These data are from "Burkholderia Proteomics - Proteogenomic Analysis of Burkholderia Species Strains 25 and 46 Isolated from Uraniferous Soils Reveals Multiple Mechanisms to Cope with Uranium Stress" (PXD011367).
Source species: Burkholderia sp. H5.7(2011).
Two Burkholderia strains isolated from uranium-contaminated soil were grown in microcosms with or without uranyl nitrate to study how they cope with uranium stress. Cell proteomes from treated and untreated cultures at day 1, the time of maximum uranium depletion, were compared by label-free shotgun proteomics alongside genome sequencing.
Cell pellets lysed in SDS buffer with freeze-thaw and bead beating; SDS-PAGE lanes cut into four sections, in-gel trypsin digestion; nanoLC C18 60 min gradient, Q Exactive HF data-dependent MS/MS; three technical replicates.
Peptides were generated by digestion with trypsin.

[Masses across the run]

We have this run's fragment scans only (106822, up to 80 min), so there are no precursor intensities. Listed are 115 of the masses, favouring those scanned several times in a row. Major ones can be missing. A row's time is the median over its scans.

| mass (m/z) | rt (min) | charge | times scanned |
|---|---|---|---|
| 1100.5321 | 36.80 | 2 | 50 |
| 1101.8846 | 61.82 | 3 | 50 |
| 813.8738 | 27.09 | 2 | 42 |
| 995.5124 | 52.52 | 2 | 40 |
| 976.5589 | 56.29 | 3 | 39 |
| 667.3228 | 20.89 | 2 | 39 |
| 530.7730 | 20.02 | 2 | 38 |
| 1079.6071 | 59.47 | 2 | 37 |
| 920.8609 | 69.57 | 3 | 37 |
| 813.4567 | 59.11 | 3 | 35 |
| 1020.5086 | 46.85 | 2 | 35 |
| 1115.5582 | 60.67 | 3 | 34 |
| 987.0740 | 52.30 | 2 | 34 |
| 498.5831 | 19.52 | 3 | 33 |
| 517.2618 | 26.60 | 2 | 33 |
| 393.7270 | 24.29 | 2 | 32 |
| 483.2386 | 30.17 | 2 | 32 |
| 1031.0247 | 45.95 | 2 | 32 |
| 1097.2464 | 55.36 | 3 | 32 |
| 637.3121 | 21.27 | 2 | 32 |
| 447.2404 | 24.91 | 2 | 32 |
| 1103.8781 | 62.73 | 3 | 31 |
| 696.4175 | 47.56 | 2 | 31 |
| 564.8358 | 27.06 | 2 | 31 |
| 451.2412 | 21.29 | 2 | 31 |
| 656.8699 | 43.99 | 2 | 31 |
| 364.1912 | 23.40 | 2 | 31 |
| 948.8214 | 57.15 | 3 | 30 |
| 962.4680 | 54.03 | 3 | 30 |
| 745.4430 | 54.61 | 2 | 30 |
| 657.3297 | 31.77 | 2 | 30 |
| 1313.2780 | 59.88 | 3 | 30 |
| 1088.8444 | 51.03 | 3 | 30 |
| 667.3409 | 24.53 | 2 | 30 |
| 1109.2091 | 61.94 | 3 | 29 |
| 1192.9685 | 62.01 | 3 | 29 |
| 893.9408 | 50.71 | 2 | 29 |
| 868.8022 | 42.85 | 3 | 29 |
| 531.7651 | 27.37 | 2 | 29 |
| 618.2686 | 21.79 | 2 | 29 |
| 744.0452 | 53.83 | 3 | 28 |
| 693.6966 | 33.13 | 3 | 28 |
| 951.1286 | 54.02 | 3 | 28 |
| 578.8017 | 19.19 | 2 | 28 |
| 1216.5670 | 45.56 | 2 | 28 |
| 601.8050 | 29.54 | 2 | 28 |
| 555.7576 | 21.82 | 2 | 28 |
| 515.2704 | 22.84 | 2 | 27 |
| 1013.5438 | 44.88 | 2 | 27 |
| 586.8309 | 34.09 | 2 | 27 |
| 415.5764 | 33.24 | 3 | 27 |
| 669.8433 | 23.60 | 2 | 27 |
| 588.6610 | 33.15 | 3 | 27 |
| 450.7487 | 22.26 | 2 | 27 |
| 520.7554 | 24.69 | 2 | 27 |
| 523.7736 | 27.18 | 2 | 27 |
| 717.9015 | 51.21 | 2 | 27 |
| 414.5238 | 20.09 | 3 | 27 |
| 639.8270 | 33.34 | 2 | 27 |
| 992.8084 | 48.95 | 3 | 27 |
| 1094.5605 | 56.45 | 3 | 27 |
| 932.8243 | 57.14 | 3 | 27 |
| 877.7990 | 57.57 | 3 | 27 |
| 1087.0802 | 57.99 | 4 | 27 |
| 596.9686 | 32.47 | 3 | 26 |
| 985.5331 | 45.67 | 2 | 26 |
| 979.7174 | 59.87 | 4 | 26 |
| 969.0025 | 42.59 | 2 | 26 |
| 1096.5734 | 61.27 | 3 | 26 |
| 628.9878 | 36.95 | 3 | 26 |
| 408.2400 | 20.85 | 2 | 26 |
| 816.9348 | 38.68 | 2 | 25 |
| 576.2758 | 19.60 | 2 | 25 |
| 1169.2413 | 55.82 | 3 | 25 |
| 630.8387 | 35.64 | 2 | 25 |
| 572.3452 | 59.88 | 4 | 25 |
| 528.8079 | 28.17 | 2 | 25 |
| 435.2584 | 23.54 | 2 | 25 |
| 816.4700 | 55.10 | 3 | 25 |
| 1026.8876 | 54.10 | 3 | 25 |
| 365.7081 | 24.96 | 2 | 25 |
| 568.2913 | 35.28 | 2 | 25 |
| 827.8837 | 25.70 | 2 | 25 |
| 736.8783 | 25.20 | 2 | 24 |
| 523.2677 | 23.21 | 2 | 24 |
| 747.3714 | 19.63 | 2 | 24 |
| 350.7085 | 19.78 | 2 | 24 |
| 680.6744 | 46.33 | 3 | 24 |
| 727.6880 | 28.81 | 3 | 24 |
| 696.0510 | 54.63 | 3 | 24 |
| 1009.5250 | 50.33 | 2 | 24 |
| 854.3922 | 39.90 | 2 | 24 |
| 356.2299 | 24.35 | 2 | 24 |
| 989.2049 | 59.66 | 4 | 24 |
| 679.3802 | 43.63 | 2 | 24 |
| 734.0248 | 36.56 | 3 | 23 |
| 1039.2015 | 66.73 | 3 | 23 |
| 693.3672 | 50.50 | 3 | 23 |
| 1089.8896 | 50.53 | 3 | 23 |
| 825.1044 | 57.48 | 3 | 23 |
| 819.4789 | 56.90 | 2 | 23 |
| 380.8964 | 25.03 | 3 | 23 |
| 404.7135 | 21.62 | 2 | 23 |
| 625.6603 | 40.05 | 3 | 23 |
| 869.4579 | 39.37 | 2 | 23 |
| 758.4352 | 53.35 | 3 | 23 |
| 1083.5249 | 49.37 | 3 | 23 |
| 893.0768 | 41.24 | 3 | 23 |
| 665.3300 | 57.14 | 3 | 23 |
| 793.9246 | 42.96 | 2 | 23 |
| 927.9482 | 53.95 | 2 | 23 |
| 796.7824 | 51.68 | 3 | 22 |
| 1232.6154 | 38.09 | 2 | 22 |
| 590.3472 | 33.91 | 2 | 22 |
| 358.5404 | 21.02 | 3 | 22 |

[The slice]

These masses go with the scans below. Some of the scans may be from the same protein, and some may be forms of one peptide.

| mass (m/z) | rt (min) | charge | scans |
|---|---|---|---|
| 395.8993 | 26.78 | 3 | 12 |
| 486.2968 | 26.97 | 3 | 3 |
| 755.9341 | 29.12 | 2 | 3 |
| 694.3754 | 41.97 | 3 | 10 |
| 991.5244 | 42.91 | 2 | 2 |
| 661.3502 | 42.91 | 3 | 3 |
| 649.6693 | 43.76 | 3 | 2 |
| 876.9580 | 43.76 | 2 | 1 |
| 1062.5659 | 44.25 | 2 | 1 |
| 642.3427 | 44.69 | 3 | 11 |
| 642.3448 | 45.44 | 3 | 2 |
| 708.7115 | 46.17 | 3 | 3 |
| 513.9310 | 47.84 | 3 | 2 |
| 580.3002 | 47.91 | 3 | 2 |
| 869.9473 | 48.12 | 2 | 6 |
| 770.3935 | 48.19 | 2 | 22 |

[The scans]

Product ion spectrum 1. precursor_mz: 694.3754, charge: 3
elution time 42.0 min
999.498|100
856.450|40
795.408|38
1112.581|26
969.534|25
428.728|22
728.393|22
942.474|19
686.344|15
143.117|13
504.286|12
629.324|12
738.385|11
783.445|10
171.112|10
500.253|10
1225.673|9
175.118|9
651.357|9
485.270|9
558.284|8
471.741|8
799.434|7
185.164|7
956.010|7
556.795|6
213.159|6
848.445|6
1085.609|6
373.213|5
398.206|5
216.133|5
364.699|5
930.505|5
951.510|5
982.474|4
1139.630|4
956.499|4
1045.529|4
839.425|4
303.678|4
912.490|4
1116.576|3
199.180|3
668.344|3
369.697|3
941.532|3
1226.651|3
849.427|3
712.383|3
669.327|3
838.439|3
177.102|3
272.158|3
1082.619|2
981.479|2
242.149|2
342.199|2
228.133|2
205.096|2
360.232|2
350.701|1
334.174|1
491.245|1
Call: AVSKGDAVQLIGFGSFGSGKR (almost certain)
Protein: Bacterial DNA-binding family protein (hupB, A0A081V8L5, Burkholderia cepacia)
Peaks accounted for:
y10 999.50
b9 856.45
y8 795.41
y11 1112.58
b10 969.53
b9(2+) 428.73
b8 728.39
y9 942.47
a2 143.12
y5 504.29
b7 629.32
y7 738.39
b2 171.11
y10(2+) 500.25
y12 1225.67
y1 175.12
y6 651.36
b10(2+) 485.27
b6 558.28
y9(2+) 471.74
y19(2+) 956.01
y11(2+) 556.80
y17(2+) 848.45
y8(2+) 398.21
internal SK 216.13
b8(2+) 364.70
y10-NH3 982.47
b12 1139.63
b9-NH3 839.43
y18(2+) 912.49
y7(2+) 369.70
b9-H2O 838.44
internal GF-CO 177.10
b11 1082.62
y10-H2O 981.48
internal QL 242.15
internal VQ 228.13
internal GF 205.10
y3 360.23
y10-H2O(2+) 491.25

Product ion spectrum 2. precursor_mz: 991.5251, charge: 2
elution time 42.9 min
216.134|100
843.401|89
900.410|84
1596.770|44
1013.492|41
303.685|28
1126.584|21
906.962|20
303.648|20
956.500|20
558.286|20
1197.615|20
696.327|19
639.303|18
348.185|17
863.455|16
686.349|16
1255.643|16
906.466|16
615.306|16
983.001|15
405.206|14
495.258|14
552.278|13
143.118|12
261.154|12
Call: unassigned

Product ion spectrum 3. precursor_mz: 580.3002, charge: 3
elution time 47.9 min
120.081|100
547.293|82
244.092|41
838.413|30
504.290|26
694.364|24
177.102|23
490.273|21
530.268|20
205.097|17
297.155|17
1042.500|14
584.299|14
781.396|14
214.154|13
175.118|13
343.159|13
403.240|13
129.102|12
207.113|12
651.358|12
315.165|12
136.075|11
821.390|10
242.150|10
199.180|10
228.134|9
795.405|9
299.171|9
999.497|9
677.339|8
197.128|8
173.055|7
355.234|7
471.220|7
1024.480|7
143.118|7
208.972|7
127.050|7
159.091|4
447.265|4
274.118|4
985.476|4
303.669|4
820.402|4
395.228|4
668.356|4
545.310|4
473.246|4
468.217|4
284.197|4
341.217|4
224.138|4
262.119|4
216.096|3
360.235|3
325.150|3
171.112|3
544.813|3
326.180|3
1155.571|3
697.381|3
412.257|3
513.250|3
Call: no confident match

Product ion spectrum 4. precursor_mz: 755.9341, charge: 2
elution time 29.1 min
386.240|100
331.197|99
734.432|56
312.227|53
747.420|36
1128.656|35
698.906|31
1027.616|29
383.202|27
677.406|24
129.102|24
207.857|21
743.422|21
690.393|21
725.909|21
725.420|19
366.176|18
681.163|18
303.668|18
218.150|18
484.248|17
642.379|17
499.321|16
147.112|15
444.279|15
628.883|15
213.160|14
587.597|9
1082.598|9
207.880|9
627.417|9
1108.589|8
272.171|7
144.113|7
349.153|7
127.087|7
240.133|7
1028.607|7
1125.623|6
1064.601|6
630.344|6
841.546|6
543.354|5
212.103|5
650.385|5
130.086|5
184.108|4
Call: NPK[+43.0058]TGETIKIPAAK (highly likely)
Protein: Bacterial DNA-binding family protein (hupB, A0A081V8L5, Burkholderia cepacia)
Peaks accounted for:
y4 386.24
parent-NH3(2+) 747.42
y11 1128.66
y13(2+) 698.91
y10 1027.62
b3 383.20
y1-H2O 129.10
y13-NH3(2+) 690.39
b3-NH3 366.18
y2 218.15
b4 484.25
y5 499.32
y1 147.11
y6 627.42
b10-NH3 1108.59
internal PAA 240.13
b10 1125.62
y8 841.55
b2 212.10
y12(2+) 650.39
y1-NH3 130.09
a2 184.11

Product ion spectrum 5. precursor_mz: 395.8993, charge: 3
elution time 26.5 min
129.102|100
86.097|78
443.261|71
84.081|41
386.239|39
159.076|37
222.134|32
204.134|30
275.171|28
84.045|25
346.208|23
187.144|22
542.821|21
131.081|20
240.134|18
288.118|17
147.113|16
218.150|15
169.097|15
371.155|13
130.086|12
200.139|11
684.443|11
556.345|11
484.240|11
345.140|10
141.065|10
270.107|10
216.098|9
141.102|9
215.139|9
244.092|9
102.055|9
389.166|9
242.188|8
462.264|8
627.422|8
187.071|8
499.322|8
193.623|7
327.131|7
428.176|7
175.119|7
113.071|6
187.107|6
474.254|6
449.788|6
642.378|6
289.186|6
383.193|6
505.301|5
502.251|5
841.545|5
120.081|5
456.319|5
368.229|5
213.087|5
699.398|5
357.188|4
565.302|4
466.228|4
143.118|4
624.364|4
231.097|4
Compared with scan 4, the neutral mass is about 325.18 Da lighter. The peaks in common include that scan's y1, y2, y4 and y5. Shifted by that mass: that scan's b4 to 159.08 (b2 here).
Call: TGETIK[+57.0215]IPAAK (more likely than not)
Protein: Bacterial DNA-binding family protein (hupB, A0A081V8L5, Burkholderia cepacia), if the peptide is right
Peaks accounted for:
y1-H2O 129.10
imm(L/I) 86.10
imm(K-NH3) 84.08
y4 386.24
b2 159.08
imm(E-H2O) 84.05
y10(2+) 542.82
a2 131.08
internal PAA 240.13
b3 288.12
y1 147.11
y2 218.15
b4-H2O 371.16
y1-NH3 130.09
y2-H2O 200.14
y6 684.44
b5-H2O 484.24
b2-H2O 141.07
b3-H2O 270.11
imm(E) 102.06
b4 389.17
y5 499.32
y4(2+) 193.62
a5 474.25
y8(2+) 449.79
y3 289.19
y9-H2O(2+) 505.30
b5 502.25
y4-H2O 368.23

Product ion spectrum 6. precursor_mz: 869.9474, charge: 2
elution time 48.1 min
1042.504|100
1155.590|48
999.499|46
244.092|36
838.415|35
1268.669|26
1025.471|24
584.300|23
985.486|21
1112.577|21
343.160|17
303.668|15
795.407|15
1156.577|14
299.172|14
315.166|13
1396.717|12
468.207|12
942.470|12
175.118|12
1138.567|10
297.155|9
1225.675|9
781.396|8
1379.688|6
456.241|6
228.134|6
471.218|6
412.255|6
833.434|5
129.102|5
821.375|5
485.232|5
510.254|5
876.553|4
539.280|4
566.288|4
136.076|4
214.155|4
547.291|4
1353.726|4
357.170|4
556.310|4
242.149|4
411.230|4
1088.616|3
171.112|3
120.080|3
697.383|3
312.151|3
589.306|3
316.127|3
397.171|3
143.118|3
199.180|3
Call: GDAVQLIGFGSFGSGK[+43.0058]R (highly likely)
Protein: Bacterial DNA-binding family protein (hupB, A0A081V8L5, Burkholderia cepacia)
Peaks accounted for:
y10 1042.50
y11 1155.59
b3 244.09
y8 838.42
y12 1268.67
y10-NH3 1025.47
b6 584.30
y9 985.49
b4 343.16
internal AVQ 299.17
a4 315.17
y13 1396.72
y1 175.12
y11-NH3 1138.57
y7 781.40
y13-NH3 1379.69
internal VQ 228.13
b5 471.22
internal AVQL 412.26
y8-NH3 821.38
b6-H2O 566.29
internal QL-CO 214.16
y5 547.29
a6 556.31
internal QL 242.15
internal AV 171.11
imm(F) 120.08
b7 697.38
internal AV-CO 143.12

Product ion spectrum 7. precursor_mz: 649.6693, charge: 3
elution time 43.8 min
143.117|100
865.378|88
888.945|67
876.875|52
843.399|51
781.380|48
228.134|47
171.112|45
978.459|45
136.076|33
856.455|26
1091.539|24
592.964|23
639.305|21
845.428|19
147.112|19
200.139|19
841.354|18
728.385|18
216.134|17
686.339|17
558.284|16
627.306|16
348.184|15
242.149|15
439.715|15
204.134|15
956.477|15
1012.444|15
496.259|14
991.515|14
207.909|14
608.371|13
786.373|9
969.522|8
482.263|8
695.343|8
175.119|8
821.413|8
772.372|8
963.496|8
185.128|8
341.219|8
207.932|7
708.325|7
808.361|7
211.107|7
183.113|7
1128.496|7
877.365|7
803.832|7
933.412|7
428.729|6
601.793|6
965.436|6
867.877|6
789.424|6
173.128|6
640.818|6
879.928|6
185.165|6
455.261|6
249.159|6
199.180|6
Call: unassigned

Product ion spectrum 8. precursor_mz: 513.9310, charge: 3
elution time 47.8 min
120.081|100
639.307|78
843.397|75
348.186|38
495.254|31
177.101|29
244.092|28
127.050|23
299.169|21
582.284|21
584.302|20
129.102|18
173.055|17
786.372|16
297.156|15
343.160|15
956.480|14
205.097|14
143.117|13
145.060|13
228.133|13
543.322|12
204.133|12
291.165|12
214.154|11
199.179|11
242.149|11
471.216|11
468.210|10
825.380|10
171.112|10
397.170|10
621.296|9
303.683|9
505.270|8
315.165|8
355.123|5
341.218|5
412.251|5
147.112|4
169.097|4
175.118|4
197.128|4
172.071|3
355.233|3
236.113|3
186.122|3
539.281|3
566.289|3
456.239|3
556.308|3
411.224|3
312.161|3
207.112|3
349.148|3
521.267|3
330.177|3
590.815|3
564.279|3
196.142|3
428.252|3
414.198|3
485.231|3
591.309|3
Against scan 6, the neutral mass is about 199.11 Da lighter. Recurring here: scan 6's b3, b4, b5 and b6. Shifted by that mass: scan 6's y5 to 348.19 (y4 here), y7 to 582.28 (y6 here), y8 to 639.31 (y7 here), y9 to 786.37 (y8 here), y10 to 843.40 (y9 here).
Call: GDAVQLIGFGSFGSGK (almost certain)
Protein: Bacterial DNA-binding family protein (hupB, A0A081V8L5, Burkholderia cepacia)
Peaks accounted for:
imm(F) 120.08
y7 639.31
y9 843.40
y4 348.19
y5 495.25
internal GF-CO 177.10
b3 244.09
internal AVQ 299.17
y6 582.28
b6 584.30
y1-H2O 129.10
b2 173.06
y8 786.37
b4 343.16
y10 956.48
internal GF 205.10
internal AV-CO 143.12
a2 145.06
internal VQ 228.13
y2 204.13
y3 291.17
internal QL-CO 214.15
internal QL 242.15
b5 471.22
y9-H2O 825.38
internal AV 171.11
y7-H2O 621.30
a4 315.17
internal VQL 341.22
internal AVQL 412.25
y1 147.11
internal QLI 355.23
y2-H2O 186.12
b6-H2O 566.29
a6 556.31
internal GFGS 349.15
y4-H2O 330.18
y6-H2O 564.28
internal DAVQ 414.20

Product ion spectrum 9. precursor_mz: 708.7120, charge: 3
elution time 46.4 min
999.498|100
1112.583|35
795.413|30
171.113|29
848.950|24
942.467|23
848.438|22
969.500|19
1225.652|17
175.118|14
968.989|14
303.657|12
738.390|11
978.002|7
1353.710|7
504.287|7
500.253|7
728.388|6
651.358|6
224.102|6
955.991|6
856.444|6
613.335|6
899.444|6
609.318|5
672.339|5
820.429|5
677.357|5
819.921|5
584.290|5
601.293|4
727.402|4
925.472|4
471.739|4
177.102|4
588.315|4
Relative to scan 1, this peptide measures about 43.01 Da heavier. Recurring here: that scan's y8, y9, y9(2+), y10, y10(2+), y11, y12 and y17(2+). Shifted by that mass: that scan's b6 to 601.29, b7 to 672.34, b9 to 899.44.
Call: AVSK[+43.0058]GDAVQLIGFGSFGSGKR (more likely than not) / [+43.0058]-AVSKGDAVQLIGFGSFGSGKR (less likely)
Protein: Bacterial DNA-binding family protein (hupB, A0A081V8L5, Burkholderia cepacia)
Peaks accounted for (best match):
y10 999.50
y11 1112.58
y8 795.41
b2 171.11
y9 942.47
y17(2+) 848.44
y12 1225.65
y1 175.12
y19-NH3(2+) 968.99
y7 738.39
y13 1353.71
y5 504.29
y10(2+) 500.25
b15-H2O(2+) 728.39
y6 651.36
y12(2+) 613.34
b9 899.44
b7 672.34
y16(2+) isotope 820.43
y13(2+) 677.36
y16(2+) 819.92
b6 601.29
y18-NH3(2+) 925.47
y9(2+) 471.74

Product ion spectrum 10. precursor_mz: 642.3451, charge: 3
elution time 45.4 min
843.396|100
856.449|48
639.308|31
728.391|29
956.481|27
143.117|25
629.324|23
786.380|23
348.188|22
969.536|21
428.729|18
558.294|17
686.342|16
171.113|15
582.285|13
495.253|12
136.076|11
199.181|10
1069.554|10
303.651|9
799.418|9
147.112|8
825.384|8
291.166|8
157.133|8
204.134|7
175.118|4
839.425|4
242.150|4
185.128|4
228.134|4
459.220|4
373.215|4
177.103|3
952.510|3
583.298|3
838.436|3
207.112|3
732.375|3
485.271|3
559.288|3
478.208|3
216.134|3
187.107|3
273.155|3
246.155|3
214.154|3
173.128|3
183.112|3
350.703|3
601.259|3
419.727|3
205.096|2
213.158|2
Compared with scan 1, this peptide measures about 156.09 Da lighter. Shared peaks include scan 1's b2, b7, b8, b9, b9(2+), b10 and b10(2+). Shifted by that mass: that scan's y5 to 348.19 (y4 here), y7 to 582.29 (y6 here), y8 to 639.31 (y7 here), y9 to 786.38 (y8 here), y10 to 843.40 (y9 here).
Call: AVSKGDAVQLIGFGSFGSGK (almost certain)
Protein: Bacterial DNA-binding family protein (hupB, A0A081V8L5, Burkholderia cepacia)
Peaks accounted for:
y9 843.40
b9 856.45
y7 639.31
b8 728.39
y10 956.48
a2 143.12
b7 629.32
y8 786.38
y4 348.19
b10 969.54
b9(2+) 428.73
b2 171.11
y6 582.29
y5 495.25
y1 147.11
y9-H2O 825.38
y3 291.17
y2 204.13
b9-NH3 839.43
internal QL 242.15
internal VQ 228.13
internal GF-CO 177.10
b10-NH3 952.51
b9-H2O 838.44
b10(2+) 485.27
internal SK 216.13
y2-NH3 187.11
y3-H2O 273.16
internal QL-CO 214.15
b9-H2O(2+) 419.73
internal GF 205.10

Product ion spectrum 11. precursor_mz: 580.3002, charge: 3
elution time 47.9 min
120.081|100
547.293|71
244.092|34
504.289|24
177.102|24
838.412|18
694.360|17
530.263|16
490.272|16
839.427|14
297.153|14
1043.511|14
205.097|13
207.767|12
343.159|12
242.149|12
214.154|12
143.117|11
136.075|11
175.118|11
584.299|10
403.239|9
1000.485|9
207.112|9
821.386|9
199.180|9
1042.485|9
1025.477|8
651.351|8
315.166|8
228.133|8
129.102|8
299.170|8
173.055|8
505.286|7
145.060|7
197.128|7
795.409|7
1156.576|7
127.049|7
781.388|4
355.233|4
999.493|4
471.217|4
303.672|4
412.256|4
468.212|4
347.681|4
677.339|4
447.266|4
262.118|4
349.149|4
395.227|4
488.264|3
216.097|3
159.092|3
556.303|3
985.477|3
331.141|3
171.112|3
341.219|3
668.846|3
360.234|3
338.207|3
Same neutral mass as scan 6, in a different charge state and at about the same time. Shared peaks include scan 6's b4, b5, b6, y1, y5, y7, y8 and y9.
Call: GDAVQLIGFGSFGSGK[+43.0058]R (highly likely)
Protein: Bacterial DNA-binding family protein (hupB, A0A081V8L5, Burkholderia cepacia)
Peaks accounted for:
imm(F) 120.08
y5 547.29
b3 244.09
internal GF-CO 177.10
y8 838.41
y6 694.36
y5-NH3 530.26
y4 490.27
internal GF 205.10
b4 343.16
internal QL 242.15
internal QL-CO 214.15
internal AV-CO 143.12
y1 175.12
b6 584.30
y3 403.24
y8-NH3 821.39
y10-NH3 1025.48
a4 315.17
internal VQ 228.13
internal AVQ 299.17
b2 173.06
a2 145.06
y7 781.39
internal QLI 355.23
b5 471.22
internal AVQL 412.26
y6(2+) 347.68
y6-NH3 677.34
internal GFG 262.12
internal GFGS 349.15
a3 216.10
a6 556.30
y9 985.48
internal AV 171.11
internal VQL 341.22

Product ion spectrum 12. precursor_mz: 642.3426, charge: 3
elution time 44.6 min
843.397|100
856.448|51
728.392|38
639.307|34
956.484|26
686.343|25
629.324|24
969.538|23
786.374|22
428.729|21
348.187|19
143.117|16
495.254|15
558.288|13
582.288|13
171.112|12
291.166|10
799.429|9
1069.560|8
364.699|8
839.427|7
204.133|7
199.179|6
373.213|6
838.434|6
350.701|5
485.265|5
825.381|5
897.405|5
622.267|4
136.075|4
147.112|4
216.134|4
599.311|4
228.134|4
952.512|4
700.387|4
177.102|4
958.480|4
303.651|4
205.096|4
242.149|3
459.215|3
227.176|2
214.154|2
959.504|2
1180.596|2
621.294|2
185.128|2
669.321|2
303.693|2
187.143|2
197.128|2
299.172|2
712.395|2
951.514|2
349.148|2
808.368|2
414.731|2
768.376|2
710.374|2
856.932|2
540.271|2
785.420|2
Same precursor as scan 10. Shared peaks include scan 10's y3, y4, y5, y6, y7, y8, y9 and y10.
Call: AVSKGDAVQLIGFGSFGSGK (almost certain)
Protein: Bacterial DNA-binding family protein (hupB, A0A081V8L5, Burkholderia cepacia)
Peaks accounted for:
y9 843.40
b9 856.45
b8 728.39
y7 639.31
y10 956.48
b7 629.32
b10 969.54
y8 786.37
b9(2+) 428.73
y4 348.19
a2 143.12
y5 495.25
b6 558.29
y6 582.29
b2 171.11
y3 291.17
y11 1069.56
b8(2+) 364.70
b9-NH3 839.43
y2 204.13
internal LI-CO 199.18
b9-H2O 838.43
b10(2+) 485.27
y9-H2O 825.38
y1 147.11
internal SK 216.13
y12(2+) 599.31
internal VQ 228.13
b10-NH3 952.51
internal GF-CO 177.10
internal GF 205.10
internal QL 242.15
internal LI 227.18
internal QL-CO 214.15
y12-NH3 1180.60
y7-H2O 621.29
internal AVQ 299.17
b10-H2O 951.51
internal GFGS 349.15
b8-H2O 710.37
b6-H2O 540.27

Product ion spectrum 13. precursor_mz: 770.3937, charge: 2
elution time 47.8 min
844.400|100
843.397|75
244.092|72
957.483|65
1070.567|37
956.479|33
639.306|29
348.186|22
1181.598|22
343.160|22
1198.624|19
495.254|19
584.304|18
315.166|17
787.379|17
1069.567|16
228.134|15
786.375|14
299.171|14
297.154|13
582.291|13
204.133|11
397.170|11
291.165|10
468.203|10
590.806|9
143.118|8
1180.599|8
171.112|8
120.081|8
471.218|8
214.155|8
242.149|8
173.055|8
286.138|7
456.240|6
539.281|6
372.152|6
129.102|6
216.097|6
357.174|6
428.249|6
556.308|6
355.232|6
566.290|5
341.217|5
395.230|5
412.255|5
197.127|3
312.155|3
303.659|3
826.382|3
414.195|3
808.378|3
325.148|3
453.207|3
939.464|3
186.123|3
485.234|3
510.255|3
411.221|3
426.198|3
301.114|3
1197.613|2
Same neutral mass as scan 8, at another charge and at about the same time. Recurring here: scan 8's y3, y4, y5, y6, y7, y8, y9 and y10.
Call: GDAVQLIGFGSFGSGK (almost certain)
Protein: Bacterial DNA-binding family protein (hupB, A0A081V8L5, Burkholderia cepacia)
Peaks accounted for:
y9 843.40
b3 244.09
y10 956.48
y7 639.31
y4 348.19
b4 343.16
y5 495.25
b6 584.30
a4 315.17
y11 1069.57
internal VQ 228.13
y8 786.38
internal AVQ 299.17
y6 582.29
y2 204.13
y3 291.17
y12-NH3(2+) 590.81
internal AV-CO 143.12
y12-NH3 1180.60
internal AV 171.11
imm(F) 120.08
b5 471.22
internal QL-CO 214.16
internal QL 242.15
b2 173.06
internal DAV 286.14
y1-H2O 129.10
a3 216.10
a6 556.31
internal QLI 355.23
b6-H2O 566.29
internal VQL 341.22
internal AVQL 412.26
internal DAVQ 414.20
b4-H2O 325.15
b5-H2O 453.21
y2-H2O 186.12
y12 1197.61

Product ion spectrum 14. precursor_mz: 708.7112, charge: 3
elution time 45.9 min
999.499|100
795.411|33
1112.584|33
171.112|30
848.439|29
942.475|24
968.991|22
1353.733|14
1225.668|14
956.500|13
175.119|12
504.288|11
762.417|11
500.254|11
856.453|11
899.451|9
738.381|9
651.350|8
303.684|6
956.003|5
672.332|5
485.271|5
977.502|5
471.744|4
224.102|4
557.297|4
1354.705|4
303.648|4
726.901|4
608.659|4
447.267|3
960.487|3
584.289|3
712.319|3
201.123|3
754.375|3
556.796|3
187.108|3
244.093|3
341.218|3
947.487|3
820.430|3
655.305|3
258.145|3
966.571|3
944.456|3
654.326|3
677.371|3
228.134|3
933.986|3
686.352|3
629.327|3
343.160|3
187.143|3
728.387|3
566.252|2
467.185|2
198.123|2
Against scan 1, this peptide measures about 43.01 Da heavier. Recurring here: scan 1's y9, y9(2+), y10, y10(2+), y11, y11(2+), y12 and y17(2+). Shifted by that mass, divided by the ion's charge: scan 1's b7 to 672.33, b9 to 899.45, y18(2+) to 933.99, y19(2+) to 977.50.
Call: AVSK[+43.0058]GDAVQLIGFGSFGSGKR (highly likely)
Protein: Bacterial DNA-binding family protein (hupB, A0A081V8L5, Burkholderia cepacia)
Peaks accounted for:
y10 999.50
y8 795.41
y11 1112.58
b2 171.11
y17(2+) 848.44
y9 942.48
y19-NH3(2+) 968.99
y13 1353.73
y12 1225.67
y1 175.12
y5 504.29
y15(2+) 762.42
y10(2+) 500.25
b9 899.45
y7 738.38
y6 651.35
b7 672.33
y19(2+) 977.50
y9(2+) 471.74
y11(2+) isotope 557.30
y14(2+) 726.90
y4 447.27
b8-NH3 754.38
y11(2+) 556.80
internal VS 187.11
internal GDA 244.09
internal VQL 341.22
b7-NH3 655.31
b3 258.15
b7-H2O 654.33
y13(2+) 677.37
internal VQ 228.13
y18(2+) 933.99
internal GDAV 343.16
b15-H2O(2+) 728.39

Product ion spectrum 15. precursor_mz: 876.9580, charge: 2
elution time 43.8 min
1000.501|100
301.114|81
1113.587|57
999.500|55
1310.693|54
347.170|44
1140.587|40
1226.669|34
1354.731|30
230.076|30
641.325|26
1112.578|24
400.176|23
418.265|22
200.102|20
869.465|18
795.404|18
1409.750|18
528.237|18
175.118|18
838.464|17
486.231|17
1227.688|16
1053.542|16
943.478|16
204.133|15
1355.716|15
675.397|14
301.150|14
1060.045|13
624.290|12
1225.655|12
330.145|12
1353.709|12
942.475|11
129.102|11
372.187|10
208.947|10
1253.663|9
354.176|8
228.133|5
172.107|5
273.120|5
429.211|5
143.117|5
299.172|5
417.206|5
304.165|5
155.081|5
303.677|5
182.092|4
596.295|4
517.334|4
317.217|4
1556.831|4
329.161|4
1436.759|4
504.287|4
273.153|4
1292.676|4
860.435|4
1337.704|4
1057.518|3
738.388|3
Call: [+57.0215]-GDAVQLIGFGSFGSGKR (about even) / GD[+57.0215]AVQLIGFGSFGSGKR (less likely)
Protein: Bacterial DNA-binding family protein (hupB, A0A081V8L5, Burkholderia cepacia), if the peptide is right
Peaks accounted for (best match):
b3 301.11
y10 999.50
b2 230.08
b6 641.33
y11 1112.58
b4 400.18
y8 795.40
b5 528.24
y1 175.12
b6-NH3 624.29
y12 1225.66
y13 1353.71
y9 942.48
a4 372.19
a3 273.12
internal AVQ 299.17
y5 504.29
internal SGK 273.15
y7 738.39

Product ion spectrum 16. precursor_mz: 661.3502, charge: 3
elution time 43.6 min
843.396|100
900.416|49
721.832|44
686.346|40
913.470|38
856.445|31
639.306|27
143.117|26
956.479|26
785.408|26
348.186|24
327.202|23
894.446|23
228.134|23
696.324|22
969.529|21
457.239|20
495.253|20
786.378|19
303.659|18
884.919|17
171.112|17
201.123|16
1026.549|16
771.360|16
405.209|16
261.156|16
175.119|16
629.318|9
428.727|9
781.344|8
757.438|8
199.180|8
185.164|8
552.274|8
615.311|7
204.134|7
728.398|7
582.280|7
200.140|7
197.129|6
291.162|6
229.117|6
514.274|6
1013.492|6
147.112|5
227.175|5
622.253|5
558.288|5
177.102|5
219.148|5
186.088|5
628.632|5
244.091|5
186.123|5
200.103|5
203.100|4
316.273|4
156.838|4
Call: [+57.0215]-AVSKGDAVQLIGFGSFGSGK (about even) / AVSKGD[+57.0215]AVQLIGFGSFGSGK (less likely) / AVSK[+57.0215]GDAVQLIGFGSFGSGK (less likely)
Protein: Bacterial DNA-binding family protein (hupB, A0A081V8L5, Burkholderia cepacia), if the peptide is right
Peaks accounted for (best match):
y9 843.40
b7 686.35
b9 913.47
y7 639.31
internal AV-CO 143.12
y10 956.48
b8 785.41
y4 348.19
b2 228.13
b9(2+) 457.24
y5 495.25
y8 786.38
internal AV 171.11
b10 1026.55
internal LI-CO 199.18
b6 615.31
y2 204.13
y6 582.28
a2 200.14
y3 291.16
y1 147.11
internal LI 227.18
internal GDA 244.09
y2-H2O 186.12

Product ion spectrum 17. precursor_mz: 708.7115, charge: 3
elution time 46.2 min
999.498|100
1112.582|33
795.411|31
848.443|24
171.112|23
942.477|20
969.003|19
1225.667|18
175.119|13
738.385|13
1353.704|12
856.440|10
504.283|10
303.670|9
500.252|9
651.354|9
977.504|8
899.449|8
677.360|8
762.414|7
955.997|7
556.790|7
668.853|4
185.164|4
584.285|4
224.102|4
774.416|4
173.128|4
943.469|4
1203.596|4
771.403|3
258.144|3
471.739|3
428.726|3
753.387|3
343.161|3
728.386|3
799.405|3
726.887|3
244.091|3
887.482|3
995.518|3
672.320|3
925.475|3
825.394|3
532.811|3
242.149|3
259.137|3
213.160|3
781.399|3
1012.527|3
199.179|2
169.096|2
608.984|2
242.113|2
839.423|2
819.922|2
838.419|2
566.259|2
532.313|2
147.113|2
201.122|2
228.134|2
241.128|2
Same precursor as scan 14 and at about the same time. Shared peaks include that scan's y11(2+), y12, y13, y13(2+), y14(2+), y15(2+), y17(2+) and y19(2+).
Call: AVSK[+43.0058]GDAVQLIGFGSFGSGKR (highly likely)
Protein: Bacterial DNA-binding family protein (hupB, A0A081V8L5, Burkholderia cepacia)
Peaks accounted for:
y10 999.50
y11 1112.58
y8 795.41
y17(2+) 848.44
b2 171.11
y9 942.48
y19-NH3(2+) 969.00
y12 1225.67
y1 175.12
y7 738.39
y13 1353.70
y5 504.28
y10(2+) 500.25
y6 651.35
y19(2+) 977.50
b9 899.45
y13(2+) 677.36
y15(2+) 762.41
y11(2+) 556.79
y13-NH3(2+) 668.85
b8 771.40
b3 258.14
y9(2+) 471.74
b8-H2O 753.39
internal GDAV 343.16
b15-H2O(2+) 728.39
y14(2+) 726.89
internal GDA 244.09
b10-NH3 995.52
b7 672.32
y18-NH3(2+) 925.48
internal QL 242.15
internal SK[+43.0058] 259.14
b10 1012.53
b17(2+) 839.42
y16(2+) 819.92
internal VQ 228.13
internal SK[+43.0058]-H2O 241.13

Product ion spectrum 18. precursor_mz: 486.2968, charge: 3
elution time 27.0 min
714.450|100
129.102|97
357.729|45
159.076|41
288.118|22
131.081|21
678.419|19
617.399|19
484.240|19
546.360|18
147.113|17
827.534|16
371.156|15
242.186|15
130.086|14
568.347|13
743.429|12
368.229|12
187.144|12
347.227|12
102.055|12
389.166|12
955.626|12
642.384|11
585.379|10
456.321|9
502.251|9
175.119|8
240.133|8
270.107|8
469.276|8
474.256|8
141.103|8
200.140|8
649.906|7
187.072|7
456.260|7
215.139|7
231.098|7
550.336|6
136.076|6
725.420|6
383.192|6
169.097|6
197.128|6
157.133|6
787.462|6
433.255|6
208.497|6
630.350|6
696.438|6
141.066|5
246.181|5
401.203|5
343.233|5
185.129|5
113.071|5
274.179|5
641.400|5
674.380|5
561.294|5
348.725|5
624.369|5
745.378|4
Call: TGETIKIPAAKTVK (almost certain)
Protein: Bacterial DNA-binding family protein (hupB, A0A081V8L5, Burkholderia cepacia)
Peaks accounted for:
y7 714.45
y1-H2O 129.10
y7(2+) 357.73
b2 159.08
b3 288.12
a2 131.08
y13(2+) 678.42
y6 617.40
b5-H2O 484.24
y5 546.36
y1 147.11
y8 827.53
b4-H2O 371.16
internal IK 242.19
y1-NH3 130.09
internal PAAKTV 568.35
b7 743.43
internal PAAK 368.23
internal TI-CO 187.14
y3 347.23
imm(E) 102.06
b4 389.17
y9 955.63
y11(2+) 585.38
b5 502.25
internal PAA 240.13
b3-H2O 270.11
internal PAAKT 469.28
a5 474.26
internal PA-CO 141.10
internal AK 200.14
y12(2+) 649.91
internal GE 187.07
b9(2+) 456.26
internal TI 215.14
internal ET 231.10
b7-H2O 725.42
internal PA 169.10
internal TI-H2O 197.13
b6 630.35
y7-H2O 696.44
b2-H2O 141.07
y2 246.18
internal GETI 401.20
internal TIK 343.23
y7-H2O(2+) 348.73

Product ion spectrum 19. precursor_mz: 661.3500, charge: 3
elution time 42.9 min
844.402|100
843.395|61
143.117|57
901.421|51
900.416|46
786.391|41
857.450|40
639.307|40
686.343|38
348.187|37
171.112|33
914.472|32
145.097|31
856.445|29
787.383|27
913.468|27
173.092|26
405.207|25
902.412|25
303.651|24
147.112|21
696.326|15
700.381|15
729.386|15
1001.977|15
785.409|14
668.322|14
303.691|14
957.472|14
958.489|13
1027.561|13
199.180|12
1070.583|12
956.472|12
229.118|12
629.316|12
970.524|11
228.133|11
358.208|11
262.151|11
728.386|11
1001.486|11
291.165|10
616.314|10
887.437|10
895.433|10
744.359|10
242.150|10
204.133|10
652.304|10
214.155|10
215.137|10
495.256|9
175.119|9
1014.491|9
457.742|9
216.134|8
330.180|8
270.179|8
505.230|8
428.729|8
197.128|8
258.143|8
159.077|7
Call: unknown

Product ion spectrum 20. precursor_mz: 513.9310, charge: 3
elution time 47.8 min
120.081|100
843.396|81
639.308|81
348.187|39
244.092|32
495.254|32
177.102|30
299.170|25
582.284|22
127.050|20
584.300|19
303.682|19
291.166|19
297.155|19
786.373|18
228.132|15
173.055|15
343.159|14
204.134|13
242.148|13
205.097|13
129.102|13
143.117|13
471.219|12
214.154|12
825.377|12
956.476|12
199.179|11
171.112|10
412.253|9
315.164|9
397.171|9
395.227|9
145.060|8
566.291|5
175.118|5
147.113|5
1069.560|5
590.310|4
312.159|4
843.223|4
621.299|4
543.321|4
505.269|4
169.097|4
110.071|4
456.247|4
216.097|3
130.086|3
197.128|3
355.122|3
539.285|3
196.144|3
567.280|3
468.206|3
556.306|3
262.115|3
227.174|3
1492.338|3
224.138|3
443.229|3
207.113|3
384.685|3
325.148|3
Same precursor as scan 8 and at about the same time. Recurring here: scan 8's y3, y4, y5, y6, y7, y8, y9 and y10.
Call: GDAVQLIGFGSFGSGK (almost certain)
Protein: Bacterial DNA-binding family protein (hupB, A0A081V8L5, Burkholderia cepacia)
Peaks accounted for:
imm(F) 120.08
y9 843.40
y7 639.31
y4 348.19
b3 244.09
y5 495.25
internal GF-CO 177.10
internal AVQ 299.17
y6 582.28
b6 584.30
y3 291.17
y8 786.37
internal VQ 228.13
b2 173.06
b4 343.16
y2 204.13
internal QL 242.15
internal GF 205.10
y1-H2O 129.10
internal AV-CO 143.12
b5 471.22
internal QL-CO 214.15
y9-H2O 825.38
y10 956.48
internal LI-CO 199.18
internal AV 171.11
internal AVQL 412.25
a4 315.16
a2 145.06
b6-H2O 566.29
y1 147.11
y11 1069.56
y12-H2O(2+) 590.31
y7-H2O 621.30
a3 216.10
y1-NH3 130.09
b6-NH3 567.28
a6 556.31
internal LI 227.17
y8-H2O(2+) 384.69
b4-H2O 325.15

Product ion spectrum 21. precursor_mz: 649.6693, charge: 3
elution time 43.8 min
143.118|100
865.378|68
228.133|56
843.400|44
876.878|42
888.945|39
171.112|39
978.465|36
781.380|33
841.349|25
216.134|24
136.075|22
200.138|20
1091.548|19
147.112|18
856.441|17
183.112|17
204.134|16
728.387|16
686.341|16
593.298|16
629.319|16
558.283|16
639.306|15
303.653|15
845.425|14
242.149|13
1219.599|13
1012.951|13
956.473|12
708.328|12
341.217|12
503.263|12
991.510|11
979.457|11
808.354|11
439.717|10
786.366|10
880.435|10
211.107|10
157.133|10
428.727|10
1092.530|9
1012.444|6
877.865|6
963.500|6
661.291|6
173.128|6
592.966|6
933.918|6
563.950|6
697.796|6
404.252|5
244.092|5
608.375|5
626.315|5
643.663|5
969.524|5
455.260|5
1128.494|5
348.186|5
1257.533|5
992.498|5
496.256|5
Call: unknown

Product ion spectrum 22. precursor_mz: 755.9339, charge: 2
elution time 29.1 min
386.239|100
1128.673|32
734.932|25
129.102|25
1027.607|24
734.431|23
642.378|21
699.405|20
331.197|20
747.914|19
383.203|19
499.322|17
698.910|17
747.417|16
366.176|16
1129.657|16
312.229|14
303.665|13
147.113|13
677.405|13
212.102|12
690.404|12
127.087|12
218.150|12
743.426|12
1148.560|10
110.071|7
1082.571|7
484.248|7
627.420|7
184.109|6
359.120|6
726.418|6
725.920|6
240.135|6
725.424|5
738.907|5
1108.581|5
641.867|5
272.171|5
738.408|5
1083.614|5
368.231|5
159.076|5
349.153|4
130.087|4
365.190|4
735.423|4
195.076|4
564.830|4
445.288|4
Same precursor as scan 4 and at about the same time. Shared peaks include that scan's y1, y2, y4, y5, y6, y10, y11 and y13(2+).
Call: NPK[+43.0058]TGETIKIPAAK (highly likely)
Protein: Bacterial DNA-binding family protein (hupB, A0A081V8L5, Burkholderia cepacia)
Peaks accounted for:
y4 386.24
y11 1128.67
y1-H2O 129.10
y10 1027.61
parent-NH3(2+) isotope 747.91
b3 383.20
y5 499.32
y13(2+) 698.91
parent-NH3(2+) 747.42
b3-NH3 366.18
y1 147.11
b2 212.10
y13-NH3(2+) 690.40
y2 218.15
b4 484.25
y6 627.42
a2 184.11
internal PAA 240.14
b10-NH3 1108.58
y12-NH3(2+) 641.87
y4-H2O 368.23
internal TG 159.08
y1-NH3 130.09
b3-H2O 365.19
b2-NH3 195.08
y11(2+) 564.83

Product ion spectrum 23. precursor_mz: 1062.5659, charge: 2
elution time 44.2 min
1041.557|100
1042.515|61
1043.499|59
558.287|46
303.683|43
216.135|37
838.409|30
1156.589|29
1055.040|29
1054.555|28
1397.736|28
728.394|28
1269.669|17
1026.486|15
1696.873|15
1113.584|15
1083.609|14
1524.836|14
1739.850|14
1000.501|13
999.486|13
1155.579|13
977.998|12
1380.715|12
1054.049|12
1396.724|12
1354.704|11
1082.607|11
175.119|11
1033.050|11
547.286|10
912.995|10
Call: AVSKGDAVQLIGFGSFGSGK[+43.0058]R (less likely)
Protein: Bacterial DNA-binding family protein (hupB, A0A081V8L5, Burkholderia cepacia), if the peptide is right
Peaks accounted for:
y10 1042.52
b6 558.29
y8 838.41
parent-NH3(2+) isotope 1054.56
b8 728.39
b13-NH3 1269.67
b11 isotope 1083.61
y11 1155.58
parent-NH3(2+) 1054.05
y13 1396.72
b11 1082.61
y1 175.12
y5 547.29

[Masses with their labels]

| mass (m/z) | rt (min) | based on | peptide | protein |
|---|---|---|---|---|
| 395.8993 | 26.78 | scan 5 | TGETIK[+57.0215]IPAAK (uncertain) | hupB, if the peptide is right |
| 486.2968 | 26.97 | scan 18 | TGETIKIPAAKTVK | hupB |
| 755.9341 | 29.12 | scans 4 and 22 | NPK[+43.0058]TGETIKIPAAK | hupB |
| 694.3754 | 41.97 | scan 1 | AVSKGDAVQLIGFGSFGSGKR | hupB |
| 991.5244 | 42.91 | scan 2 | no label | - |
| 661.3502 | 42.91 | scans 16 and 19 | [+57.0215]-AVSKGDAVQLIGFGSFGSGK (only a guess) | hupB, if the peptide is right |
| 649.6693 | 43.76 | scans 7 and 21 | no label | - |
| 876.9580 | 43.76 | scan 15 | [+57.0215]-GDAVQLIGFGSFGSGKR (only a guess) | hupB, if the peptide is right |
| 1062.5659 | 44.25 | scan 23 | AVSKGDAVQLIGFGSFGSGK[+43.0058]R (only a guess) | hupB, if the peptide is right |
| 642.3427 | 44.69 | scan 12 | AVSKGDAVQLIGFGSFGSGK | hupB |
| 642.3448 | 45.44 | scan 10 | AVSKGDAVQLIGFGSFGSGK | hupB |
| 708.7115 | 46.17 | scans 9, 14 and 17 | AVSK[+43.0058]GDAVQLIGFGSFGSGKR | hupB |
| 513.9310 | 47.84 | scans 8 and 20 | GDAVQLIGFGSFGSGK | hupB |
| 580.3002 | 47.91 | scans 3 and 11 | GDAVQLIGFGSFGSGK[+43.0058]R | hupB |
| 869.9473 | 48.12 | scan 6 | GDAVQLIGFGSFGSGK[+43.0058]R | hupB |
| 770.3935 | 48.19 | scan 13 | GDAVQLIGFGSFGSGK | hupB |

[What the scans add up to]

- Scans 1, 4, 6, 8, 9, 10, 11, 12, 13, 14, 17, 18, 20 and 22: 6 peptides of Bacterial DNA-binding family protein (hupB, A0A081V8L5, Burkholderia cepacia). These scans cover residues 35-55 and 62-78 of its 92 residues. Scans 5, 15, 16 and 23 may belong here too.